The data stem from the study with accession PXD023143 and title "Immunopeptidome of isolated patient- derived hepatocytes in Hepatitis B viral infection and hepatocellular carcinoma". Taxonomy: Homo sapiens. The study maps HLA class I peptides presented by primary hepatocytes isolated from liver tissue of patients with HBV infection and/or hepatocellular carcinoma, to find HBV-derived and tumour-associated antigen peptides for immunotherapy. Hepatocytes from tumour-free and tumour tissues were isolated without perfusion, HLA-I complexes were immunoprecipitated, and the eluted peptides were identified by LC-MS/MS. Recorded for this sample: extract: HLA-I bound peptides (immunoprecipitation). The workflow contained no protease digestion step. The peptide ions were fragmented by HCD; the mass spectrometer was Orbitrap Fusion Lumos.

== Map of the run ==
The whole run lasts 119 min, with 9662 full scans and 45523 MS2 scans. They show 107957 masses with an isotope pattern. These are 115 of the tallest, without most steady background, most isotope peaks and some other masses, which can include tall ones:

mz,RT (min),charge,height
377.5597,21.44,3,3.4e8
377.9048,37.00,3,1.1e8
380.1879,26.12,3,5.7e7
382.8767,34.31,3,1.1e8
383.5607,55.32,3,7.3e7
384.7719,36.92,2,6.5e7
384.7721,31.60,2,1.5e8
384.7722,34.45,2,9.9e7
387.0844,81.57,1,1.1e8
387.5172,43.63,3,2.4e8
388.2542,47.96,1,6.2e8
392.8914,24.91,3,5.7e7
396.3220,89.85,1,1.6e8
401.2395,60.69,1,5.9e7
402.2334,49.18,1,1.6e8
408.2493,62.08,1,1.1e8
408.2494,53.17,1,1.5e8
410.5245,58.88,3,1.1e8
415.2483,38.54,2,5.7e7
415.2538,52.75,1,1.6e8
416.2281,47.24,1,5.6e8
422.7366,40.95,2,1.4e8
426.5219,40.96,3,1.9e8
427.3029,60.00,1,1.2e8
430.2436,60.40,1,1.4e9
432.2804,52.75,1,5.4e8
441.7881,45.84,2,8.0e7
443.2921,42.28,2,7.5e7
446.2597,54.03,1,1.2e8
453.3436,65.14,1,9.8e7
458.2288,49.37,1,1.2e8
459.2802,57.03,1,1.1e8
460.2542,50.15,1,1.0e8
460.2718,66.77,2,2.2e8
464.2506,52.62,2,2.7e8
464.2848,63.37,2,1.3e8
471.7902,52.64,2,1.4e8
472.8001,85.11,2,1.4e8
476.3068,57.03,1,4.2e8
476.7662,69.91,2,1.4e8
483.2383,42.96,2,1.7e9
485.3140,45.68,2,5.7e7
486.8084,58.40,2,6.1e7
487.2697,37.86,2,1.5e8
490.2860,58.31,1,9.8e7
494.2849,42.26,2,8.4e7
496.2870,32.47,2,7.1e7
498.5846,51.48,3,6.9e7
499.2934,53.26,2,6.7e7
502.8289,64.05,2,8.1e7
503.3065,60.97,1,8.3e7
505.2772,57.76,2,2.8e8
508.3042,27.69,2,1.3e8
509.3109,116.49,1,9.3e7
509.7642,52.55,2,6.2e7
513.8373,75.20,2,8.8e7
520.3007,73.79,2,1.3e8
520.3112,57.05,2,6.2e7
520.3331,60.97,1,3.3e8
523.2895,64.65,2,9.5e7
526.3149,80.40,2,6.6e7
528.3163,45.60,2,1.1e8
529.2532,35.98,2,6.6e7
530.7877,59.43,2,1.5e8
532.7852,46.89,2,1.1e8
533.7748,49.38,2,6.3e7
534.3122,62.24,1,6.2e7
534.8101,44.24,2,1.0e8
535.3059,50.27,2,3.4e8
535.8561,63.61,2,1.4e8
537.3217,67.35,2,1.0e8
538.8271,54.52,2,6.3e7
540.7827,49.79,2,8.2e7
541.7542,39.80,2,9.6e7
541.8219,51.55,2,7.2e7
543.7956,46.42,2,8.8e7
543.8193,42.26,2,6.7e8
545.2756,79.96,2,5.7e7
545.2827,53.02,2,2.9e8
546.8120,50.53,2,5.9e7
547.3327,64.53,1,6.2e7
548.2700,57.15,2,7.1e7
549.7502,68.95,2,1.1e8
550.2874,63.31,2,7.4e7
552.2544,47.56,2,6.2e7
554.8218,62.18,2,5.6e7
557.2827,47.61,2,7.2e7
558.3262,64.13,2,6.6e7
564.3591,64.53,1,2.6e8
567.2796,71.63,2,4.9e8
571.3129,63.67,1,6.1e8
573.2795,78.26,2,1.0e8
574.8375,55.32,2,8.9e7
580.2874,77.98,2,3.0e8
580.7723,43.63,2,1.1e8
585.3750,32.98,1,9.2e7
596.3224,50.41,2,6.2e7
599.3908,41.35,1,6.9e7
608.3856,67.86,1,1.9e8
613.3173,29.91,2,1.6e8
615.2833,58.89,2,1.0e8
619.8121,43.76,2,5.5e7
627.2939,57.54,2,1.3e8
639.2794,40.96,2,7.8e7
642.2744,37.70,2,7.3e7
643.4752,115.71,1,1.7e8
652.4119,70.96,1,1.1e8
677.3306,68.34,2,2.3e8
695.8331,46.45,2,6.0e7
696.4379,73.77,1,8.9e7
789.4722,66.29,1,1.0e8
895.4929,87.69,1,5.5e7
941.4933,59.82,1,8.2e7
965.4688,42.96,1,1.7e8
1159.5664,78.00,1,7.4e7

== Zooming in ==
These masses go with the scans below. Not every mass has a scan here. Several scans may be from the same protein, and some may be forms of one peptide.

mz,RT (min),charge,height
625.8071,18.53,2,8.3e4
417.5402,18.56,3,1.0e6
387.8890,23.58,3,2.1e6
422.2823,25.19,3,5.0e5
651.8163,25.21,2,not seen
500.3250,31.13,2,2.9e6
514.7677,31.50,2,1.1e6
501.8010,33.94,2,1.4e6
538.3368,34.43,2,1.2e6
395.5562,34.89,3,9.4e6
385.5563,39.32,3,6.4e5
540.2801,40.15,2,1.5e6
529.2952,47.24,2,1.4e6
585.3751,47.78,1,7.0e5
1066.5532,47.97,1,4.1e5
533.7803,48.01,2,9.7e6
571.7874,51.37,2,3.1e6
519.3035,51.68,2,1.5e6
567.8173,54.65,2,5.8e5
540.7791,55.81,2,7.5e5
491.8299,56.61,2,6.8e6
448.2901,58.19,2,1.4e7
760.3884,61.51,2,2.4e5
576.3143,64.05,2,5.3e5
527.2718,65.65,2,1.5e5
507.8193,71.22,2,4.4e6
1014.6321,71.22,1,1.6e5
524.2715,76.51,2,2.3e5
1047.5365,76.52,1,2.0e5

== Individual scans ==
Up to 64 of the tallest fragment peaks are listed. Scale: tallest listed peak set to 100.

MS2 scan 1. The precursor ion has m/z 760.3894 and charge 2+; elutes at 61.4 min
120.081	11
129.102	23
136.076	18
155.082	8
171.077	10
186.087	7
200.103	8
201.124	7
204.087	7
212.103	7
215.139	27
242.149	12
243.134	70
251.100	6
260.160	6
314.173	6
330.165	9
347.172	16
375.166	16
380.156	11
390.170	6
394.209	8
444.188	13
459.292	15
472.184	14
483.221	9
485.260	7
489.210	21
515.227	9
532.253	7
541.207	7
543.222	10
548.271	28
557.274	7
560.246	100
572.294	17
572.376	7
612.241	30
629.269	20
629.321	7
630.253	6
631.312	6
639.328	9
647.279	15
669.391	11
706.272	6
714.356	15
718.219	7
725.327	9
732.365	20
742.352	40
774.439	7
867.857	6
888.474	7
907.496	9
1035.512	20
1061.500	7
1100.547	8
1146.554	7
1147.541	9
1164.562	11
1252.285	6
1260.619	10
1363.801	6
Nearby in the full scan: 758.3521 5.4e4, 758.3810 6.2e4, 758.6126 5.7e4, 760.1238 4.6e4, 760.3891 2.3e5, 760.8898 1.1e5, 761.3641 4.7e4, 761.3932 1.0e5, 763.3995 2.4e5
Fragment matches: 215.139 -> a2, 242.149 -> y2-H2O, 243.134 -> b2, 260.160 -> y2, 314.173 -> y3-NH3, 390.170 -> int. LEM[+15.9949], 459.292 -> y4, 485.260 -> b4, 572.376 -> y5, 639.328 -> y11(2+), 669.391 -> y6-H2O, 774.439 -> y7, 888.474 -> y8, 1035.512 -> y9, 1061.500 -> b9, 1146.554 -> y10-H2O, 1147.541 -> y10-NH3, 1164.562 -> y10, 1260.619 -> b11
Top hit: LELEM[+15.9949]NSDLKAQL [high, 99%]
Protein: Small ribosomal subunit protein eS7 (RPS7, P62081)

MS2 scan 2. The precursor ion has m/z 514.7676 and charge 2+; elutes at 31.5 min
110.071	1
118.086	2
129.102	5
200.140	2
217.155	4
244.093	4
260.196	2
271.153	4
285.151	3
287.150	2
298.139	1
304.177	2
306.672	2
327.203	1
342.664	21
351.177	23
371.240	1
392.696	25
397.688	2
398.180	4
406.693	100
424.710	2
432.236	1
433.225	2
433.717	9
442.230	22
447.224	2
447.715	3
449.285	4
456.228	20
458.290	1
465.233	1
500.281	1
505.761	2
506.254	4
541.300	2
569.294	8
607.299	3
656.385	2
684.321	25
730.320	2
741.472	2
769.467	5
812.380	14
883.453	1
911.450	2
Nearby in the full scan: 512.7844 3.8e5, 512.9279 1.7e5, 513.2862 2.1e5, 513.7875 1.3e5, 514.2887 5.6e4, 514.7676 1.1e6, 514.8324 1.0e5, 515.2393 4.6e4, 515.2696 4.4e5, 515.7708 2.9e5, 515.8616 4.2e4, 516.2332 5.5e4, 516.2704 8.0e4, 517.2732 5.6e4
Fragment matches: 110.071 -> H immonium, 118.086 -> y1, 217.155 -> y2, 244.093 -> int. DQ, 285.151 -> b5(2+), 287.150 -> b2-NH3, 304.177 -> b2, 327.203 -> y3-H2O, 342.664 -> b6(2+), 397.688 -> b7-H2O(2+), 398.180 -> b7-NH3(2+), 406.693 -> b7(2+), 432.236 -> b4, 442.230 -> y4-H2O, 447.224 -> b8-H2O(2+), 447.715 -> b8-NH3(2+), 456.228 -> b8(2+), 505.761 -> precursor-H2O(2+), 506.254 -> precursor-NH3(2+), 541.300 -> a5, 569.294 -> b5, 684.321 -> b6, 812.380 -> b7, 883.453 -> a8, 911.450 -> b8
Top hit: FRAGHDQVV [high, 99%]
Protein: Cytochrome b-245 chaperone 1 (CYBC1, Q9BQA9)

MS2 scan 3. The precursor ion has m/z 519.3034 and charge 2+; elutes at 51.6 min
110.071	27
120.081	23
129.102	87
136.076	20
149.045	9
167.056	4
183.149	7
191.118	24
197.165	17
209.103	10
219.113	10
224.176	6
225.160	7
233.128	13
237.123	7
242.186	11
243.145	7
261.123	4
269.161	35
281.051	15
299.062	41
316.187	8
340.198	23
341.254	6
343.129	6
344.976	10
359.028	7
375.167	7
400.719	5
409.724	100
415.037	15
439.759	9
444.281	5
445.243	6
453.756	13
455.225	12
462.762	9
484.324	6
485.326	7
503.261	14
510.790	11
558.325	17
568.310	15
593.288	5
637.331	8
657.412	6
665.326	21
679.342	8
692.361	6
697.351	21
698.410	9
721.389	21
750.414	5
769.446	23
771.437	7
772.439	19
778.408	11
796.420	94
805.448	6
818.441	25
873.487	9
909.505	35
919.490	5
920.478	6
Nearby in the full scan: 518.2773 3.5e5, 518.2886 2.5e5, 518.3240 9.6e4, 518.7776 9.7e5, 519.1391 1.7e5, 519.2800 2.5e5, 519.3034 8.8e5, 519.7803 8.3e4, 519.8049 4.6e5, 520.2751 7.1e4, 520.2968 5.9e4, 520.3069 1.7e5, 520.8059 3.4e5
Fragment matches: 110.071 -> H immonium, 219.113 -> y4-H2O(2+), 224.176 -> b2-H2O, 225.160 -> b2-NH3, 242.186 -> b2, 269.161 -> y2, 340.198 -> y3, 341.254 -> b3, 445.243 -> b8-NH3(2+), 453.756 -> b8(2+), 455.225 -> y4, 510.790 -> precursor-NH3(2+), 568.310 -> y5, 679.342 -> y6-H2O, 697.351 -> y6, 698.410 -> b6, 769.446 -> b7, 778.408 -> y7-H2O, 796.420 -> y7, 909.505 -> y8
Top hit: KIVEIDAHI [high, 99%]
Protein: Proteasome subunit alpha type-5 (PSMA5, P28066)

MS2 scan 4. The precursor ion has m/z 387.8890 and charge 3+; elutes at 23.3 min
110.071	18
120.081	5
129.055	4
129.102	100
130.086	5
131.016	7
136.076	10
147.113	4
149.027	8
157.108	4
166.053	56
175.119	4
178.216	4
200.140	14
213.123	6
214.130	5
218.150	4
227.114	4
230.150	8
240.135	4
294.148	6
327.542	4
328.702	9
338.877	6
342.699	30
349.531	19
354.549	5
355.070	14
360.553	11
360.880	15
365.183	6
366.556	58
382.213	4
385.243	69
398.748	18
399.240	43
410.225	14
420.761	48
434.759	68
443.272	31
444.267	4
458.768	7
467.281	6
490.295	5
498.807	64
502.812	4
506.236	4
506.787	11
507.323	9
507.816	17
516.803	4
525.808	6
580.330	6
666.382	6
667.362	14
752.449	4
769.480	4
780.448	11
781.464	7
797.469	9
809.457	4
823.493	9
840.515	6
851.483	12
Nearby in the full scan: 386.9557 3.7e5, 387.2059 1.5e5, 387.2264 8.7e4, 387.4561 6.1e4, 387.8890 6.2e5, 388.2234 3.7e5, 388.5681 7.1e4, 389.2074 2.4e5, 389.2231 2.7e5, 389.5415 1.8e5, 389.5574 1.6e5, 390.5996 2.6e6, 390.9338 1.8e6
Fragment matches: 157.108 -> b2(2+), 166.053 -> y1, 214.130 -> b3(2+), 230.150 -> y2-CH4SO, 294.148 -> y2, 342.699 -> b6(2+), 365.183 -> y3, 366.556 -> precursor-CH4SO(3+), 382.213 -> precursor-NH3(3+), 399.240 -> b7(2+), 410.225 -> b3-NH3, 434.759 -> b8(2+), 490.295 -> b9-NH3(2+), 498.807 -> b9(2+), 580.330 -> b5-NH3, 666.382 -> b6-H2O, 667.362 -> b6-NH3, 769.480 -> a7, 780.448 -> b7-NH3, 797.469 -> b7, 851.483 -> b8-NH3
Top hit: RRNLGSIAKM[+15.9949] [high, 99%]
Protein: Ras GTPase-activating-like protein IQGAP1 (IQGAP1, P46940)

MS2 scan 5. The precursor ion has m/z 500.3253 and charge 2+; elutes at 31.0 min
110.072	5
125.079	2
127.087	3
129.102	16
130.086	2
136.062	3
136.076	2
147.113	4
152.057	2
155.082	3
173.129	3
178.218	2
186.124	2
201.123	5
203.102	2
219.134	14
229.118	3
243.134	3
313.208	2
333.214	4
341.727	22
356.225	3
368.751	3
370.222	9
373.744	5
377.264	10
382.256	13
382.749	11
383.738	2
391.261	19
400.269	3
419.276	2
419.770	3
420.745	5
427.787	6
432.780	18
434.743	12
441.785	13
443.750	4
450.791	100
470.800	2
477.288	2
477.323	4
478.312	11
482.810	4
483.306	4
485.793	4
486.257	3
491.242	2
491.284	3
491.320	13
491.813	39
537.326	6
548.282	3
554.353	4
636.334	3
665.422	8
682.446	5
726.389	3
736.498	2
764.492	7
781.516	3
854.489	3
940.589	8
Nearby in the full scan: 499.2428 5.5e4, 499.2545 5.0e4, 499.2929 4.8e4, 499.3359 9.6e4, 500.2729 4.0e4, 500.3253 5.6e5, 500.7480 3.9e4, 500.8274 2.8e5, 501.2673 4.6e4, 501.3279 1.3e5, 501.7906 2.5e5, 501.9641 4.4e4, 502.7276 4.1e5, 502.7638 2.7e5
Fragment matches: 201.123 -> y2-H2O, 219.134 -> y2, 313.208 -> b2, 333.214 -> b6-NH3(2+), 341.727 -> b6(2+), 382.256 -> b7-H2O(2+), 382.749 -> b7-NH3(2+), 391.261 -> b7(2+), 432.780 -> b8-H2O(2+), 441.785 -> b8(2+), 491.320 -> precursor-H2O(2+), 491.813 -> precursor-NH3(2+), 537.326 -> b5-NH3, 554.353 -> b5, 665.422 -> b6-NH3, 682.446 -> b6, 764.492 -> b7-NH3, 781.516 -> b7
Top hit: RRAGIKVTV [high, 99%]
Protein: Parkinson disease protein 7 (PARK7, Q99497)

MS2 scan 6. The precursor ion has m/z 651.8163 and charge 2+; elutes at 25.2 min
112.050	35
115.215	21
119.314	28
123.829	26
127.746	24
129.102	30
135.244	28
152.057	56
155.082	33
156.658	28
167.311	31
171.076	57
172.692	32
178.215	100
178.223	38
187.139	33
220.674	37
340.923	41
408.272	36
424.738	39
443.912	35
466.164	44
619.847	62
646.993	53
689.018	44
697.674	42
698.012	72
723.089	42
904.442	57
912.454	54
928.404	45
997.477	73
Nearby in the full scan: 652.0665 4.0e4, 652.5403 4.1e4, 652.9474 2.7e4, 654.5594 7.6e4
Fragment matches: none
Top hit: no confident match

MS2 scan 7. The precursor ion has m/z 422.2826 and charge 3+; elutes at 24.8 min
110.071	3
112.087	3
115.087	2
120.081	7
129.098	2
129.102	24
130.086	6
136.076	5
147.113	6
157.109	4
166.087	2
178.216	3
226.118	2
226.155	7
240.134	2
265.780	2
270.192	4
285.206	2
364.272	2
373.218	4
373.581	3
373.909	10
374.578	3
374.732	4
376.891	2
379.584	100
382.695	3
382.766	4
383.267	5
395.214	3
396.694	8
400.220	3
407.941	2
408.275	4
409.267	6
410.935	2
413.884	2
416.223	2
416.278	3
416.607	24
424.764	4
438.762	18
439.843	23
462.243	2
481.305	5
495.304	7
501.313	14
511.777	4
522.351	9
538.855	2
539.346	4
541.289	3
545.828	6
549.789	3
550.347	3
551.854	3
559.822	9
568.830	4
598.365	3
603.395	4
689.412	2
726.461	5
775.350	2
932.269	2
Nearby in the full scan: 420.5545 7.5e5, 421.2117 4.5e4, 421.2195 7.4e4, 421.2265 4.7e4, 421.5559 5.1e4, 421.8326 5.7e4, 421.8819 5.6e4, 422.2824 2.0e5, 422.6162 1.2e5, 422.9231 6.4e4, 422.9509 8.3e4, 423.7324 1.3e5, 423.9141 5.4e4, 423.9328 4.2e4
Fragment matches: 112.087 -> R-NH3 immonium, 129.102 -> y1-H2O, 130.086 -> y1-NH3, 147.113 -> y1, 157.109 -> b2(2+), 270.192 -> b4(2+), 285.206 -> y2-H2O, 382.766 -> b6(2+), 409.267 -> b3-NH3, 416.278 -> precursor-H2O(3+), 416.607 -> precursor-NH3(3+), 501.313 -> y4, 522.351 -> b4-NH3, 726.461 -> y6
Top hit: RRILPKPTRK [fairly high, 90%]
Protein: Small ribosomal subunit protein eS7 (RPS7, P62081)

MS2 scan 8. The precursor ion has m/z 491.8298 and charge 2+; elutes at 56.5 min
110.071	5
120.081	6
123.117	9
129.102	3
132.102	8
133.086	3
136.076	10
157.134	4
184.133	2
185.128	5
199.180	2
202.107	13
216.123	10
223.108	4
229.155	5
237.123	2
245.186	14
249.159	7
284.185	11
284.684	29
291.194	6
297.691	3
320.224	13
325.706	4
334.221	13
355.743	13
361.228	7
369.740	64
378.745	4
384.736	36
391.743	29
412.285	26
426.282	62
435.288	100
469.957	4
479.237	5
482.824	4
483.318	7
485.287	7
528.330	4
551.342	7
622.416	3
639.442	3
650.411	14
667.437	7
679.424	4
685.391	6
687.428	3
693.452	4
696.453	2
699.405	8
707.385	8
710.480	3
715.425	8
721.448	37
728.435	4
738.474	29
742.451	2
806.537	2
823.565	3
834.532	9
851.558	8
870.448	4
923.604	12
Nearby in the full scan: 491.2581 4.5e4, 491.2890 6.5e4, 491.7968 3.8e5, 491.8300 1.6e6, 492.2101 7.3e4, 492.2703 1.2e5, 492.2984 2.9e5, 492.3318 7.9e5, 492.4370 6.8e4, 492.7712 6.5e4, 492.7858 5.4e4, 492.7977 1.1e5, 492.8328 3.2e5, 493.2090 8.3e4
Fragment matches: 132.102 -> y1, 157.134 -> int. LA-CO, 185.128 -> int. LA, 245.186 -> y2, 325.706 -> b6-NH3(2+), 334.221 -> b6(2+), 361.228 -> b7-NH3(2+), 369.740 -> b7(2+), 426.282 -> b8(2+), 482.824 -> precursor-H2O(2+), 483.318 -> precursor-NH3(2+), 551.342 -> b5-NH3, 639.442 -> a6, 650.411 -> b6-NH3, 667.437 -> b6, 710.480 -> a7, 721.448 -> b7-NH3, 738.474 -> b7, 823.565 -> a8, 834.532 -> b8-NH3, 851.558 -> b8
Top hit: RRLAAVALI [fairly high, 95%]
Protein: Ras GTPase-activating-like protein IQGAP1 (IQGAP1, P46940)

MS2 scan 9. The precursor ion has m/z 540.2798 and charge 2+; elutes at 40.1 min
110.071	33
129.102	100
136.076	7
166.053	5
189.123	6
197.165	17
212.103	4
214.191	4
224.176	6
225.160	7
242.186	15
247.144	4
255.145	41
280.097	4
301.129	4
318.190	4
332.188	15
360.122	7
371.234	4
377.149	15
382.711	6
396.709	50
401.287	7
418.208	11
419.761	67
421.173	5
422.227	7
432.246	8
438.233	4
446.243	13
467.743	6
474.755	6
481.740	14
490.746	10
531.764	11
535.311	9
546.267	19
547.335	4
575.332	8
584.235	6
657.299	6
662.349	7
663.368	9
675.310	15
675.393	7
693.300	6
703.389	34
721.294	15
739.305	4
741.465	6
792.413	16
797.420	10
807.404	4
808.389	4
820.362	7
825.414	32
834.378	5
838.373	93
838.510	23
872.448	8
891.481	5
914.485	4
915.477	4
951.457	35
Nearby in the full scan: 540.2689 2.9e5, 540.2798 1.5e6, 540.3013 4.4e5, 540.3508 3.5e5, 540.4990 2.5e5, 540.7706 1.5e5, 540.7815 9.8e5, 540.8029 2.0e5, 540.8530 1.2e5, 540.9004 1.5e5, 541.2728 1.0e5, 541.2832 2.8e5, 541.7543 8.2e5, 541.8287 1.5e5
Fragment matches: 110.071 -> H immonium, 136.076 -> Y immonium, 214.191 -> a2, 224.176 -> b2-H2O, 225.160 -> b2-NH3, 242.186 -> b2, 255.145 -> y2, 418.208 -> y3, 421.173 -> int. YEGA, 481.740 -> b8(2+), 531.764 -> precursor-NH3(2+), 546.267 -> y5, 657.299 -> y6-H2O, 662.349 -> b6, 675.310 -> y6, 797.420 -> a7, 807.404 -> b7-H2O, 808.389 -> b7-NH3, 820.362 -> y7-H2O, 825.414 -> b7, 838.373 -> y7, 951.457 -> y8
Top hit: KIYEGAYHV [high, 99%]
Protein: Monoglyceride lipase (MGLL, Q99685)
Probable second peptide in the scan: GRTFIQPNM[+15.9949], 2+, precursor 540.27. Ions: 166.053 -> y1, 280.097 -> y2, 377.149 -> y3, 575.332 -> b5, 703.389 -> b6, 914.485 -> b8

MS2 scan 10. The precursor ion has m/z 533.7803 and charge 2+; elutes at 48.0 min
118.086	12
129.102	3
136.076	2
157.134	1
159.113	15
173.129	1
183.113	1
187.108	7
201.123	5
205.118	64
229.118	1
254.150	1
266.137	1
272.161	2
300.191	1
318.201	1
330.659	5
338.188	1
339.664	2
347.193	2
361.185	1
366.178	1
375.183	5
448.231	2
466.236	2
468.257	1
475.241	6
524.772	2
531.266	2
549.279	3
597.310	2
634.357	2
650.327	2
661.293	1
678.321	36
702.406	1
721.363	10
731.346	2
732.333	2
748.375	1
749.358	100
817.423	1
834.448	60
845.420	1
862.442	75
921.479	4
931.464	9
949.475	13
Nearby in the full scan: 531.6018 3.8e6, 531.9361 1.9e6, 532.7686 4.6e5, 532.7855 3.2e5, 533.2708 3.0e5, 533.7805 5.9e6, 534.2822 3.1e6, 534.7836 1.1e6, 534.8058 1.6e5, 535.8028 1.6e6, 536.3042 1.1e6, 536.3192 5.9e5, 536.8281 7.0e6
Fragment matches: 118.086 -> y1, 136.076 -> Y immonium, 173.129 -> int. IS-CO, 183.113 -> int. IS-H2O, 187.108 -> y2-H2O, 201.123 -> int. IS, 205.118 -> y2, 254.150 -> int. AIS-H2O, 266.137 -> b4-H2O(2+), 272.161 -> int. AIS, 300.191 -> y3-H2O, 318.201 -> y3, 330.659 -> b5-H2O(2+), 339.664 -> b5(2+), 366.178 -> b6-H2O(2+), 375.183 -> b6(2+), 448.231 -> b3, 466.236 -> b8-H2O(2+), 475.241 -> b8(2+), 524.772 -> precursor-H2O(2+), 531.266 -> b4-H2O, 549.279 -> b4, 650.327 -> a5, 661.293 -> b5-NH3, 678.321 -> b5, 721.363 -> a6, 731.346 -> b6-H2O, 732.333 -> b6-NH3, 749.358 -> b6, 834.448 -> a7, 845.420 -> b7-NH3, 862.442 -> b7, 921.479 -> a8, 931.464 -> b8-H2O, 949.475 -> b8
Top hit: RQYTEAISV [high, 99%]
Protein: CCR4-NOT transcription complex subunit 10 (CNOT10, Q9H9A5)

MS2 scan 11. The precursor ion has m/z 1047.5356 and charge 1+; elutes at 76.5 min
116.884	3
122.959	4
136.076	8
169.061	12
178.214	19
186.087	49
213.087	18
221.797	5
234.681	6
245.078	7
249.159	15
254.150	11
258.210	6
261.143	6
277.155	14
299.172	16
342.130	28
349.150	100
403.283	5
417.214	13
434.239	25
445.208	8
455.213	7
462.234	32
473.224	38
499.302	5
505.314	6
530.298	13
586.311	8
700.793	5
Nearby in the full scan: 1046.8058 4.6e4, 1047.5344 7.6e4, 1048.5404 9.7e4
Fragment matches: 136.076 -> Y immonium, 186.087 -> b2, 213.087 -> int. PD, 245.078 -> int. DE, 249.159 -> int. YI-CO, 261.143 -> y2, 277.155 -> int. YI, 342.130 -> int. PDE, 349.150 -> b3, 434.239 -> a4, 445.208 -> b4-NH3, 455.213 -> y4-H2O, 462.234 -> b4, 473.224 -> y4, 586.311 -> y5
Top hit: GQYIIPDEI [high, 99%]
Protein: Macrophage-expressed gene 1 protein (MPEG1, Q2M385)

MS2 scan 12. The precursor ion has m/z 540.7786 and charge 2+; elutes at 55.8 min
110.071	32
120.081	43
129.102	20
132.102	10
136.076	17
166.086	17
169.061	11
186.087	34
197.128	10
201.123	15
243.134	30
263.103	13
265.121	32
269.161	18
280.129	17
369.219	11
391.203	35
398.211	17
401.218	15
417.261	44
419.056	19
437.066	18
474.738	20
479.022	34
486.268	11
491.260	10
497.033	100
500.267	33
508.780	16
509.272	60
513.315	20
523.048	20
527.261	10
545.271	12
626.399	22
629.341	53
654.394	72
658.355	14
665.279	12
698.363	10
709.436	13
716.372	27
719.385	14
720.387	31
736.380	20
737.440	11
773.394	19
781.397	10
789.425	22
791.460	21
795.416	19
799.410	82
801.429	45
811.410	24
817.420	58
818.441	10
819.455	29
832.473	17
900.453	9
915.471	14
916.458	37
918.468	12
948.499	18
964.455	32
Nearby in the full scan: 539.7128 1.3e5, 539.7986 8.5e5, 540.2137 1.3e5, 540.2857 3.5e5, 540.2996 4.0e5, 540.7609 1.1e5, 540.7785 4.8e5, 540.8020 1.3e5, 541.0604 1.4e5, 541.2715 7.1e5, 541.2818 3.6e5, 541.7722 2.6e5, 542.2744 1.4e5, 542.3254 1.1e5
Fragment matches: 120.081 -> F immonium, 166.086 -> y1, 263.103 -> y2-NH3, 280.129 -> y2, 401.218 -> b7(2+), 508.780 -> precursor-CH4SO(2+), 626.399 -> a6, 654.394 -> b6, 801.429 -> b7, 915.471 -> b8
Top hit: SRTPVLM[+15.9949]NF [high, 98%]
Protein: Growth hormone-inducible transmembrane protein (GHITM, Q9H3K2)

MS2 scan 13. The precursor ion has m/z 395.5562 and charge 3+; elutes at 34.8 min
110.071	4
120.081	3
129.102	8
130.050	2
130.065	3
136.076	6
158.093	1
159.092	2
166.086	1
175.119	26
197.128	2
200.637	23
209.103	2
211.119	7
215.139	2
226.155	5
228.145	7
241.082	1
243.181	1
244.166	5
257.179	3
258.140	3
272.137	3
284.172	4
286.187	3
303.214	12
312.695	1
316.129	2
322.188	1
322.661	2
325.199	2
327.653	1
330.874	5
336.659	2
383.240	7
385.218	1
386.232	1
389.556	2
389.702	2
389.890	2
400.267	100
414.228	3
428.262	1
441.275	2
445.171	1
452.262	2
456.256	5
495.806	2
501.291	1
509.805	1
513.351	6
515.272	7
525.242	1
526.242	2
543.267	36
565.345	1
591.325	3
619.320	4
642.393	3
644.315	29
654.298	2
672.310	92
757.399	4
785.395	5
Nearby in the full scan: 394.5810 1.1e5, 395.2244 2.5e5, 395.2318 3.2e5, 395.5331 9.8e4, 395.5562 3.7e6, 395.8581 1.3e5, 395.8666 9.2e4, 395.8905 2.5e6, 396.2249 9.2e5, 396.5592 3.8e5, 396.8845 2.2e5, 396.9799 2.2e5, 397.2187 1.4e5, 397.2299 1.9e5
Fragment matches: none
Top hit: no reliable match
Seems to contain ions of: DRLAYIAHPK, 3+, precursor 395.22. Ions: 244.166 -> y2, 272.137 -> b2, 385.218 -> b3, 452.262 -> y4, 456.256 -> b4, 565.345 -> y5, 619.320 -> b5

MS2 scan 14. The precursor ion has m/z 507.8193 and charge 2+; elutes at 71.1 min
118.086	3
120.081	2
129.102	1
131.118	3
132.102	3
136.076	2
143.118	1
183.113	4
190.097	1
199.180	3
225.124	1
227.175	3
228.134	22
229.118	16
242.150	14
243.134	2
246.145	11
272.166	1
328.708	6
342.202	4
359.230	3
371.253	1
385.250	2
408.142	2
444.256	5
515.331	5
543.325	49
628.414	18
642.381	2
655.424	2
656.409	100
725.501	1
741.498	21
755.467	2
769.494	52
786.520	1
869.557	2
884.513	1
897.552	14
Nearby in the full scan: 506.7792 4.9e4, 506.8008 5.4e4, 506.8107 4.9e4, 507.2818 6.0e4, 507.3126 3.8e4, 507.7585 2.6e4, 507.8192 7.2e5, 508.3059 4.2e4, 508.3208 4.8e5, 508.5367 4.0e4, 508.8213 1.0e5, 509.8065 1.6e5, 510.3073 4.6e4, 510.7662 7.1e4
Fragment matches: 118.086 -> y1, 199.180 -> int. IL-CO, 227.175 -> int. IL, 228.134 -> y2-H2O, 229.118 -> y2-NH3, 242.150 -> int. LQ, 246.145 -> y2, 272.166 -> b5(2+), 328.708 -> b6(2+), 342.202 -> y3-NH3, 359.230 -> y3, 385.250 -> b7(2+), 444.256 -> b4, 515.331 -> a5, 543.325 -> b5, 628.414 -> a6, 656.409 -> b6, 741.498 -> a7, 769.494 -> b7, 869.557 -> a8, 897.552 -> b8
Top hit: RSSLVILQV [high, 99%]
Protein: NPC1-like intracellular cholesterol transporter 1 (NPC1L1, Q9UHC9)

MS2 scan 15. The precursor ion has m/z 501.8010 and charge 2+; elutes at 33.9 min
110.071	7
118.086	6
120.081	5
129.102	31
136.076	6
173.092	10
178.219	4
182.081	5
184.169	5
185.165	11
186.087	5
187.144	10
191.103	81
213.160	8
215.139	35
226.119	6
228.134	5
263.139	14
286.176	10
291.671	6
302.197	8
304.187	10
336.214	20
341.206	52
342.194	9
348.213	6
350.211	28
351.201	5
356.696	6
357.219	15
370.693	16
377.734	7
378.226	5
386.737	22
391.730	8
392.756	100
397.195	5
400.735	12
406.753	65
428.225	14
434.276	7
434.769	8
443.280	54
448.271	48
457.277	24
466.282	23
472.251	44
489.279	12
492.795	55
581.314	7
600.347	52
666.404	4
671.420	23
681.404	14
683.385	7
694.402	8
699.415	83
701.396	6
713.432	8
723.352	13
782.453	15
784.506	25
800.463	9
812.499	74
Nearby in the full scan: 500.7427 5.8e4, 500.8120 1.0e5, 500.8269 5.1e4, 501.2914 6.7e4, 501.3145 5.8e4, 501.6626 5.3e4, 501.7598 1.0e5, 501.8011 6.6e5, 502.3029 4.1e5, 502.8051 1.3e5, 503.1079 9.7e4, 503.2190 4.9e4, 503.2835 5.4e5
Fragment matches: 173.092 -> y2-H2O, 185.165 -> int. VL-CO, 187.144 -> int. LT-CO, 191.103 -> y2, 213.160 -> int. VL, 215.139 -> int. LT, 286.176 -> y3-H2O, 291.671 -> b5-H2O(2+), 304.187 -> y3, 341.206 -> b6-H2O(2+), 350.211 -> b6(2+), 406.753 -> b7(2+), 448.271 -> b8-H2O(2+), 457.277 -> b8(2+), 472.251 -> b4, 492.795 -> precursor-H2O(2+), 600.347 -> b5, 671.420 -> a6, 681.404 -> b6-H2O, 699.415 -> b6, 784.506 -> a7, 812.499 -> b7
Top hit: RVTDKVLTA [high, 99%]
Protein: MRG/MORF4L-binding protein (MRGBP, Q9NV56)

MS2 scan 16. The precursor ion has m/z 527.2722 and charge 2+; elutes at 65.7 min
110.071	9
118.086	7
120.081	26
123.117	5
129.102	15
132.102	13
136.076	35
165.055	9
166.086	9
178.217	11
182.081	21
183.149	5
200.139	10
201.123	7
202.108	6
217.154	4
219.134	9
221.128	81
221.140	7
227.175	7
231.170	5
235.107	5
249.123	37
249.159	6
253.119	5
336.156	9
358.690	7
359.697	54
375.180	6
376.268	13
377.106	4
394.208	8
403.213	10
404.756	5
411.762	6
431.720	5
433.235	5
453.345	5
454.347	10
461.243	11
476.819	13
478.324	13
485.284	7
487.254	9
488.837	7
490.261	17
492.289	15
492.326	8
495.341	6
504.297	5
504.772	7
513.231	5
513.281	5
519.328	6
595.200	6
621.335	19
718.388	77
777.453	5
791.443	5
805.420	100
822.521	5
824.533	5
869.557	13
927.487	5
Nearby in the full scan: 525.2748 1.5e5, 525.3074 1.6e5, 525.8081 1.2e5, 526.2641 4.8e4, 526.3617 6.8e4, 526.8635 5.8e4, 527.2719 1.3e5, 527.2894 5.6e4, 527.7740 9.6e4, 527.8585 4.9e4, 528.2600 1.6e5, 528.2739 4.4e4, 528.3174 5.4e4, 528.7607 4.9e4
Fragment matches: 120.081 -> F immonium, 166.086 -> y1, 221.128 -> a2, 235.107 -> int. FS, 249.123 -> b2, 336.156 -> b3, 359.697 -> y6(2+), 394.208 -> y7-H2O(2+), 403.213 -> y7(2+), 492.289 -> y4, 621.335 -> y5, 718.388 -> y6, 805.420 -> y7
Top hit: TFSPEGRLF [high, 99%]
Protein: Proteasome subunit alpha type-5 (PSMA5, P28066)

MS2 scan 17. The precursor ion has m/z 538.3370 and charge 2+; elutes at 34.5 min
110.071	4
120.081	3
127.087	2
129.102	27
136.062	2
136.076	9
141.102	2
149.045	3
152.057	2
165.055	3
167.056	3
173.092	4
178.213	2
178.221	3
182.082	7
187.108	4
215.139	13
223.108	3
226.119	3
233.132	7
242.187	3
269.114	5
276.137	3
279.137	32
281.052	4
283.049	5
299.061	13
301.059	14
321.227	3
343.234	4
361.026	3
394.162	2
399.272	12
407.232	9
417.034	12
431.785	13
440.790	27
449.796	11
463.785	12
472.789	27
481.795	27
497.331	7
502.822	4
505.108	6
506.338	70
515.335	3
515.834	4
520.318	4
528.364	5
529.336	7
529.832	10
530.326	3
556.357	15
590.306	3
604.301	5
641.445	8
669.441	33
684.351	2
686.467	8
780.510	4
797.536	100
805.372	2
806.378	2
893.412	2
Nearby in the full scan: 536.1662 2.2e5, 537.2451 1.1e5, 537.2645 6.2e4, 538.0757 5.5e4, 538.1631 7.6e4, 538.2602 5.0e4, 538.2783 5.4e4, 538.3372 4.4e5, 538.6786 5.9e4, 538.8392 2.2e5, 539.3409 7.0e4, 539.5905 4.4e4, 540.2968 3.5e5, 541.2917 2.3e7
Fragment matches: 215.139 -> y2-CH4SO, 242.187 -> int. LK, 276.137 -> int. KM[+15.9949], 279.137 -> y2, 343.234 -> y3-CH4SO, 399.272 -> b7(2+), 407.232 -> y3, 463.785 -> b8-H2O(2+), 472.789 -> b8(2+), 506.338 -> precursor-CH4SO(2+), 520.318 -> y4, 528.364 -> a5, 529.336 -> precursor-H2O(2+), 556.357 -> b5, 641.445 -> a6, 669.441 -> b6, 780.510 -> b7-NH3, 797.536 -> b7
Top hit: KRSAILKM[+15.9949]I [high, 99%]
Protein: Allograft inflammatory factor 1 (AIF1, P55008)

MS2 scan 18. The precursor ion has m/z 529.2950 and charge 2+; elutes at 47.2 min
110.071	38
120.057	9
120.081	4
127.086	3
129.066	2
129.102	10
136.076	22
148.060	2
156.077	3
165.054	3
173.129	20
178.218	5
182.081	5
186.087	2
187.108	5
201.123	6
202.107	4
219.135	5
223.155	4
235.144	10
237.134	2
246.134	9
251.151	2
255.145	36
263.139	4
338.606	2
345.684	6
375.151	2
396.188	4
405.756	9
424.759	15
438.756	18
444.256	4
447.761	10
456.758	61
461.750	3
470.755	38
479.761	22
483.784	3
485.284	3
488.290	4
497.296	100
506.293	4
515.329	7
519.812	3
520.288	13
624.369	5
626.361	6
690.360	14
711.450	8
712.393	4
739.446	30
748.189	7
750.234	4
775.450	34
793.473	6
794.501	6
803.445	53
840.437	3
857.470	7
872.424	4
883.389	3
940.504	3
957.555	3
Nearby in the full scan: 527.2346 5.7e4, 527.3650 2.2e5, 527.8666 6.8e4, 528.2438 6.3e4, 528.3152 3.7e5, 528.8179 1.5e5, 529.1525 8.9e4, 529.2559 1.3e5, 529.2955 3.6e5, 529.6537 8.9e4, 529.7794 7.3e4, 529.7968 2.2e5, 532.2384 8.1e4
Fragment matches: 110.071 -> H immonium, 173.129 -> a2, 201.123 -> b2, 237.134 -> y2-H2O, 255.145 -> y2, 345.684 -> b6(2+), 444.256 -> b4, 461.750 -> b8-H2O(2+), 470.755 -> b8(2+), 497.296 -> precursor-CH4SO(2+), 520.288 -> precursor-H2O(2+), 626.361 -> b6-CH4SO, 690.360 -> b6, 739.446 -> b7-CH4SO, 775.450 -> a7, 793.473 -> y7-CH4SO, 803.445 -> b7, 840.437 -> y7-NH3, 857.470 -> y7, 940.504 -> b8
Top hit: SLSRVM[+15.9949]IHV [high, 99%]
Protein: Induced myeloid leukemia cell differentiation protein Mcl-1 (MCL1, Q07820)

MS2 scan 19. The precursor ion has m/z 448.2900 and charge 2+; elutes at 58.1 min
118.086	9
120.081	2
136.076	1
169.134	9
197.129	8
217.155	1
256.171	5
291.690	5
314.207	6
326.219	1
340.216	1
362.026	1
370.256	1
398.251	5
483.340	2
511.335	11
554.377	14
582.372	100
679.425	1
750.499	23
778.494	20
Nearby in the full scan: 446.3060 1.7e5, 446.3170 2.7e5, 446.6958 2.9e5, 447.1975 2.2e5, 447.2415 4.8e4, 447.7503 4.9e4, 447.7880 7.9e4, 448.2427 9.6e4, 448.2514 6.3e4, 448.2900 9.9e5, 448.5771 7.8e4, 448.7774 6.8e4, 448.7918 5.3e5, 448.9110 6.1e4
Fragment matches: 118.086 -> y1, 169.134 -> int. PV-CO, 197.129 -> int. PV, 217.155 -> y2, 256.171 -> b4(2+), 291.690 -> b5(2+), 314.207 -> y3, 340.216 -> b6(2+), 370.256 -> a3, 398.251 -> b3, 483.340 -> a4, 511.335 -> b4, 554.377 -> a5, 582.372 -> b5, 679.425 -> b6, 750.499 -> a7, 778.494 -> b7
Top hit: RQILAPVV [low, 50%] / RQLLAPVV [low, 50%]
Leucine and isoleucine cannot be told apart here.
Protein: Ras GTPase-activating-like protein IQGAP1 (IQGAP1, P46940) (or a close relative)

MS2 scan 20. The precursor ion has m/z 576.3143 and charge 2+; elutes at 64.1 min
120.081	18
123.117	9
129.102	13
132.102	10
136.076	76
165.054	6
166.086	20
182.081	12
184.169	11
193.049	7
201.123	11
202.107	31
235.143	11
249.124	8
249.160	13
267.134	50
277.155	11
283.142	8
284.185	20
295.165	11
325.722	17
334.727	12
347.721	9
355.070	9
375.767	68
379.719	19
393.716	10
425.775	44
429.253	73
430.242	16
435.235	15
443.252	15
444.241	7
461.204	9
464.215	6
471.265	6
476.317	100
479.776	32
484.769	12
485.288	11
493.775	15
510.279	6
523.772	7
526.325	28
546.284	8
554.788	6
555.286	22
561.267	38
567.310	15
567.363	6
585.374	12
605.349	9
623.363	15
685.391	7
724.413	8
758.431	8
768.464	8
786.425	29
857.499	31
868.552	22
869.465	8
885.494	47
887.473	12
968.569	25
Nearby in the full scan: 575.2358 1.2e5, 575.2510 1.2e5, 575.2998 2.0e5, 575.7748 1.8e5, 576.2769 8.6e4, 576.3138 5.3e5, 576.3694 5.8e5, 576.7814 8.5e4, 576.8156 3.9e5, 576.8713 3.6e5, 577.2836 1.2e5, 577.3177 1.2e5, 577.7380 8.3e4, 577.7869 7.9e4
Fragment matches: 120.081 -> F immonium, 136.076 -> Y immonium, 166.086 -> y1, 249.124 -> y2-H2O, 267.134 -> y2, 393.716 -> b6(2+), 443.252 -> b7(2+), 484.769 -> b8-H2O(2+), 493.775 -> b8(2+), 510.279 -> b4, 567.310 -> precursor-H2O(2+), 605.349 -> b5-H2O, 623.363 -> b5, 758.431 -> a6, 786.425 -> b6, 857.499 -> a7, 885.494 -> b7
Top hit: [-17.0265]-QRNKLYVTF [high, 99%]
Protein: E3 ubiquitin-protein ligase HECW2 (HECW2, Q9P2P5) (or a close relative)

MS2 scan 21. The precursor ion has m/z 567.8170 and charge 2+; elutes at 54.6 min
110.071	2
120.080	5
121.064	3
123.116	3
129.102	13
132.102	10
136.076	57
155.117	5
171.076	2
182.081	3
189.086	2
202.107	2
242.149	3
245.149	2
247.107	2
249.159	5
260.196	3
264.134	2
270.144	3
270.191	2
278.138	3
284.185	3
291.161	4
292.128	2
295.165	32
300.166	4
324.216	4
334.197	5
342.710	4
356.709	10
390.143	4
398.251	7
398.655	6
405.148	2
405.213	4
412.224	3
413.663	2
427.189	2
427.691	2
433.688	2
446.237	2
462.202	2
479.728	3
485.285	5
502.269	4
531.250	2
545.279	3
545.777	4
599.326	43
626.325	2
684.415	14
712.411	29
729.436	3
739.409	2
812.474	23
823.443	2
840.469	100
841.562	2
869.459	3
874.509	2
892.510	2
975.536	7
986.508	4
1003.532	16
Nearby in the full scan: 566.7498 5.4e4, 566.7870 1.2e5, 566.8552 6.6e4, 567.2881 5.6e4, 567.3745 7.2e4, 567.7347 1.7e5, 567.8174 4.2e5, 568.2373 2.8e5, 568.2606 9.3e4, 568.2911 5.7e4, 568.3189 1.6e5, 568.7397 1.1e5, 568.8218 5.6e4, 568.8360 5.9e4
Fragment matches: 132.102 -> y1, 136.076 -> Y immonium, 242.149 -> int. LQ, 264.134 -> int. QY-CO, 270.191 -> b2, 291.161 -> b5-H2O(2+), 292.128 -> int. QY, 295.165 -> y2, 300.166 -> b5(2+), 356.709 -> b6(2+), 398.251 -> b3, 405.213 -> y3-H2O, 412.224 -> b7-NH3(2+), 485.285 -> b4, 502.269 -> b8(2+), 599.326 -> b5, 684.415 -> a6, 712.411 -> b6, 812.474 -> a7, 823.443 -> b7-NH3, 840.469 -> b7, 975.536 -> a8, 986.508 -> b8-NH3, 1003.532 -> b8
Top hit: RLQSNIQYI [high, 99%]
Protein: Rab5 GDP/GTP exchange factor (RABGEF1, Q9UJ41)

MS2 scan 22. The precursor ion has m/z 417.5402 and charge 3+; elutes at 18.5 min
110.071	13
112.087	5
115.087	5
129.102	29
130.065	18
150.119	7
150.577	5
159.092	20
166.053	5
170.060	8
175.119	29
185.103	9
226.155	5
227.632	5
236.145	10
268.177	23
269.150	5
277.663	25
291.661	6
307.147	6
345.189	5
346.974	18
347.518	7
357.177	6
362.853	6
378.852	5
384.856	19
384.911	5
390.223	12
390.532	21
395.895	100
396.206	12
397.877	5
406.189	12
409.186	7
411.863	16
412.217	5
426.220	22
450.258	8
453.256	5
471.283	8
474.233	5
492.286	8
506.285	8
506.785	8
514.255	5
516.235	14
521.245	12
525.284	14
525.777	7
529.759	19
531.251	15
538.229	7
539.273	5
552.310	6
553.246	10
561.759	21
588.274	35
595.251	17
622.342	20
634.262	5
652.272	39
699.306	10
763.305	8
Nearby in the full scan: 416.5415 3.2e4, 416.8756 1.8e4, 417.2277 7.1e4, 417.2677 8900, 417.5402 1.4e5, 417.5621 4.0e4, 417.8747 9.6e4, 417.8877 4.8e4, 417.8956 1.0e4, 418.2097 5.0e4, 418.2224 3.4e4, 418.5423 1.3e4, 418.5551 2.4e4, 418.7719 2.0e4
Fragment matches: 112.087 -> R-NH3 immonium, 159.092 -> W immonium, 166.053 -> y1, 227.632 -> b3-NH3(2+), 236.145 -> b3(2+), 268.177 -> b2-NH3, 291.661 -> b4-NH3(2+), 345.189 -> y3-CH4SO, 396.206 -> precursor-CH4SO(3+), 409.186 -> y3, 411.863 -> precursor-NH3(3+), 471.283 -> b3, 474.233 -> y4-CH4SO, 529.759 -> y9-CH4SO(2+), 531.251 -> y5-CH4SO, 538.229 -> y4, 553.246 -> y9-NH3(2+), 561.759 -> y9(2+), 588.274 -> y6-CH4SO, 595.251 -> y5, 634.262 -> y6-H2O, 652.272 -> y6, 763.305 -> y7-NH3
Top hit: KRWQGGERSM[+15.9949] [high, 99%]
Protein: Scaffold attachment factor B1 (SAFB, Q15424)

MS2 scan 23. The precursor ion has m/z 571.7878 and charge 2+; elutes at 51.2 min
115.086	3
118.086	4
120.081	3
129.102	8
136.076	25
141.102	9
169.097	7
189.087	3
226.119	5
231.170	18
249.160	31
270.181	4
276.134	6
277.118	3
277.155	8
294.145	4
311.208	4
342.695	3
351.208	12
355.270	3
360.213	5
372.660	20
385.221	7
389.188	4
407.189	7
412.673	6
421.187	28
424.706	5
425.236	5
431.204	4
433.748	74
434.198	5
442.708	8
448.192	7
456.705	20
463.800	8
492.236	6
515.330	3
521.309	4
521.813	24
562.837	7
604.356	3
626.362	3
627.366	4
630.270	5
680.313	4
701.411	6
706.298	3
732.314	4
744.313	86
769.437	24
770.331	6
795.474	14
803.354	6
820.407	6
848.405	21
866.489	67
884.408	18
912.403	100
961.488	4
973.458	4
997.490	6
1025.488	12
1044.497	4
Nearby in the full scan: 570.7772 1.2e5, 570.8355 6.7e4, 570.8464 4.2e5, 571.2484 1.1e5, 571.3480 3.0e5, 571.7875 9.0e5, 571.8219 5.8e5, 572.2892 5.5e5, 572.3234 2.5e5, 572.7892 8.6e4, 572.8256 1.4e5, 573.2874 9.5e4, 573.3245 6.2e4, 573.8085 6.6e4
Fragment matches: 118.086 -> y1, 136.076 -> Y immonium, 141.102 -> int. PA-CO, 169.097 -> int. PA, 231.170 -> y2, 372.660 -> b5(2+), 412.673 -> b6-NH3(2+), 421.187 -> b6(2+), 448.192 -> b7-NH3(2+), 456.705 -> b7(2+), 630.270 -> b4, 680.313 -> b5-CH4SO, 744.313 -> b5, 848.405 -> b7-CH4SO, 884.408 -> a7, 912.403 -> b7, 961.488 -> b8-CH4SO, 997.490 -> a8, 1025.488 -> b8
Top hit: YRYM[+15.9949]NPAIV [high, 99%]
Protein: Ras GTPase-activating-like protein IQGAP1 (IQGAP1, P46940) (or a close relative)

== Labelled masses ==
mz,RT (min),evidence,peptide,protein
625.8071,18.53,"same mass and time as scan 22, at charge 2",KRWQGGERSM[+15.9949],SAFB
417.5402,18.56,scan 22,KRWQGGERSM[+15.9949],SAFB
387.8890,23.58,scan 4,RRNLGSIAKM[+15.9949],IQGAP1
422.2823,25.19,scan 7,RRILPKPTRK,RPS7
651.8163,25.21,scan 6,no label,-
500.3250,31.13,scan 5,RRAGIKVTV,PARK7
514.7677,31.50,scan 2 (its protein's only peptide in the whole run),FRAGHDQVV,CYBC1 (rests on one peptide)
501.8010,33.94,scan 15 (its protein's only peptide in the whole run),RVTDKVLTA,MRGBP (rests on one peptide)
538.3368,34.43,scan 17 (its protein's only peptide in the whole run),KRSAILKM[+15.9949]I,AIF1 (rests on one peptide)
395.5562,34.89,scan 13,no label,-
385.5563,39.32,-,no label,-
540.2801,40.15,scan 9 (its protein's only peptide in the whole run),KIYEGAYHV,MGLL (rests on one peptide)
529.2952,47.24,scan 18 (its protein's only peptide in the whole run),SLSRVM[+15.9949]IHV,MCL1 (rests on one peptide)
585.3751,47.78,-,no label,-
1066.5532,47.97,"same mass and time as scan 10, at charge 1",RQYTEAISV,CNOT10
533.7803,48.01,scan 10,RQYTEAISV,CNOT10
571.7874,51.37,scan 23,YRYM[+15.9949]NPAIV,IQGAP1 (or a close relative)
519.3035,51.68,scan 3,KIVEIDAHI,PSMA5
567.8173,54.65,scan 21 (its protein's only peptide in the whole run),RLQSNIQYI,RABGEF1 (rests on one peptide)
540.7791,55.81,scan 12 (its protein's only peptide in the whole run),SRTPVLM[+15.9949]NF,GHITM (rests on one peptide)
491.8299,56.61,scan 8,RRLAAVALI,IQGAP1
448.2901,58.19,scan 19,RQILAPVV (I or L uncertain),IQGAP1 (or a close relative)
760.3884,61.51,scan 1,LELEM[+15.9949]NSDLKAQL,RPS7
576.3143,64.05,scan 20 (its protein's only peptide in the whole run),[-17.0265]-QRNKLYVTF,HECW2 (or a close relative) (rests on one peptide)
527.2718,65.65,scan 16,TFSPEGRLF,PSMA5
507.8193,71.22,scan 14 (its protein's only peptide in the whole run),RSSLVILQV,NPC1L1 (rests on one peptide)
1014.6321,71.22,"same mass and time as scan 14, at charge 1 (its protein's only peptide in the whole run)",RSSLVILQV,NPC1L1 (rests on one peptide)
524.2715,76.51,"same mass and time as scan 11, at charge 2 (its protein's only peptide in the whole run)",GQYIIPDEI,MPEG1 (rests on one peptide)
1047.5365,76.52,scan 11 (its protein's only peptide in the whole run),GQYIIPDEI,MPEG1 (rests on one peptide)

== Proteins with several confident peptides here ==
- Scans 1 and 7: 2 peptides of Small ribosomal subunit protein eS7 (RPS7, P62081). These scans cover residues 28-40 and 98-107 of its 194 residues.
- Scans 3 and 16: 2 peptides of Proteasome subunit alpha type-5 (PSMA5, P28066). These scans cover residues 14-22 and 66-74 of its 241 residues.
- Scans 4, 8, 19 and 23: 4 peptides of Ras GTPase-activating-like protein IQGAP1 (IQGAP1, P46940). These scans cover residues 387-395, 1069-1076, 1193-1201 and 1222-1231 of its 1657 residues. 2 of the peptides could also come from a close relative.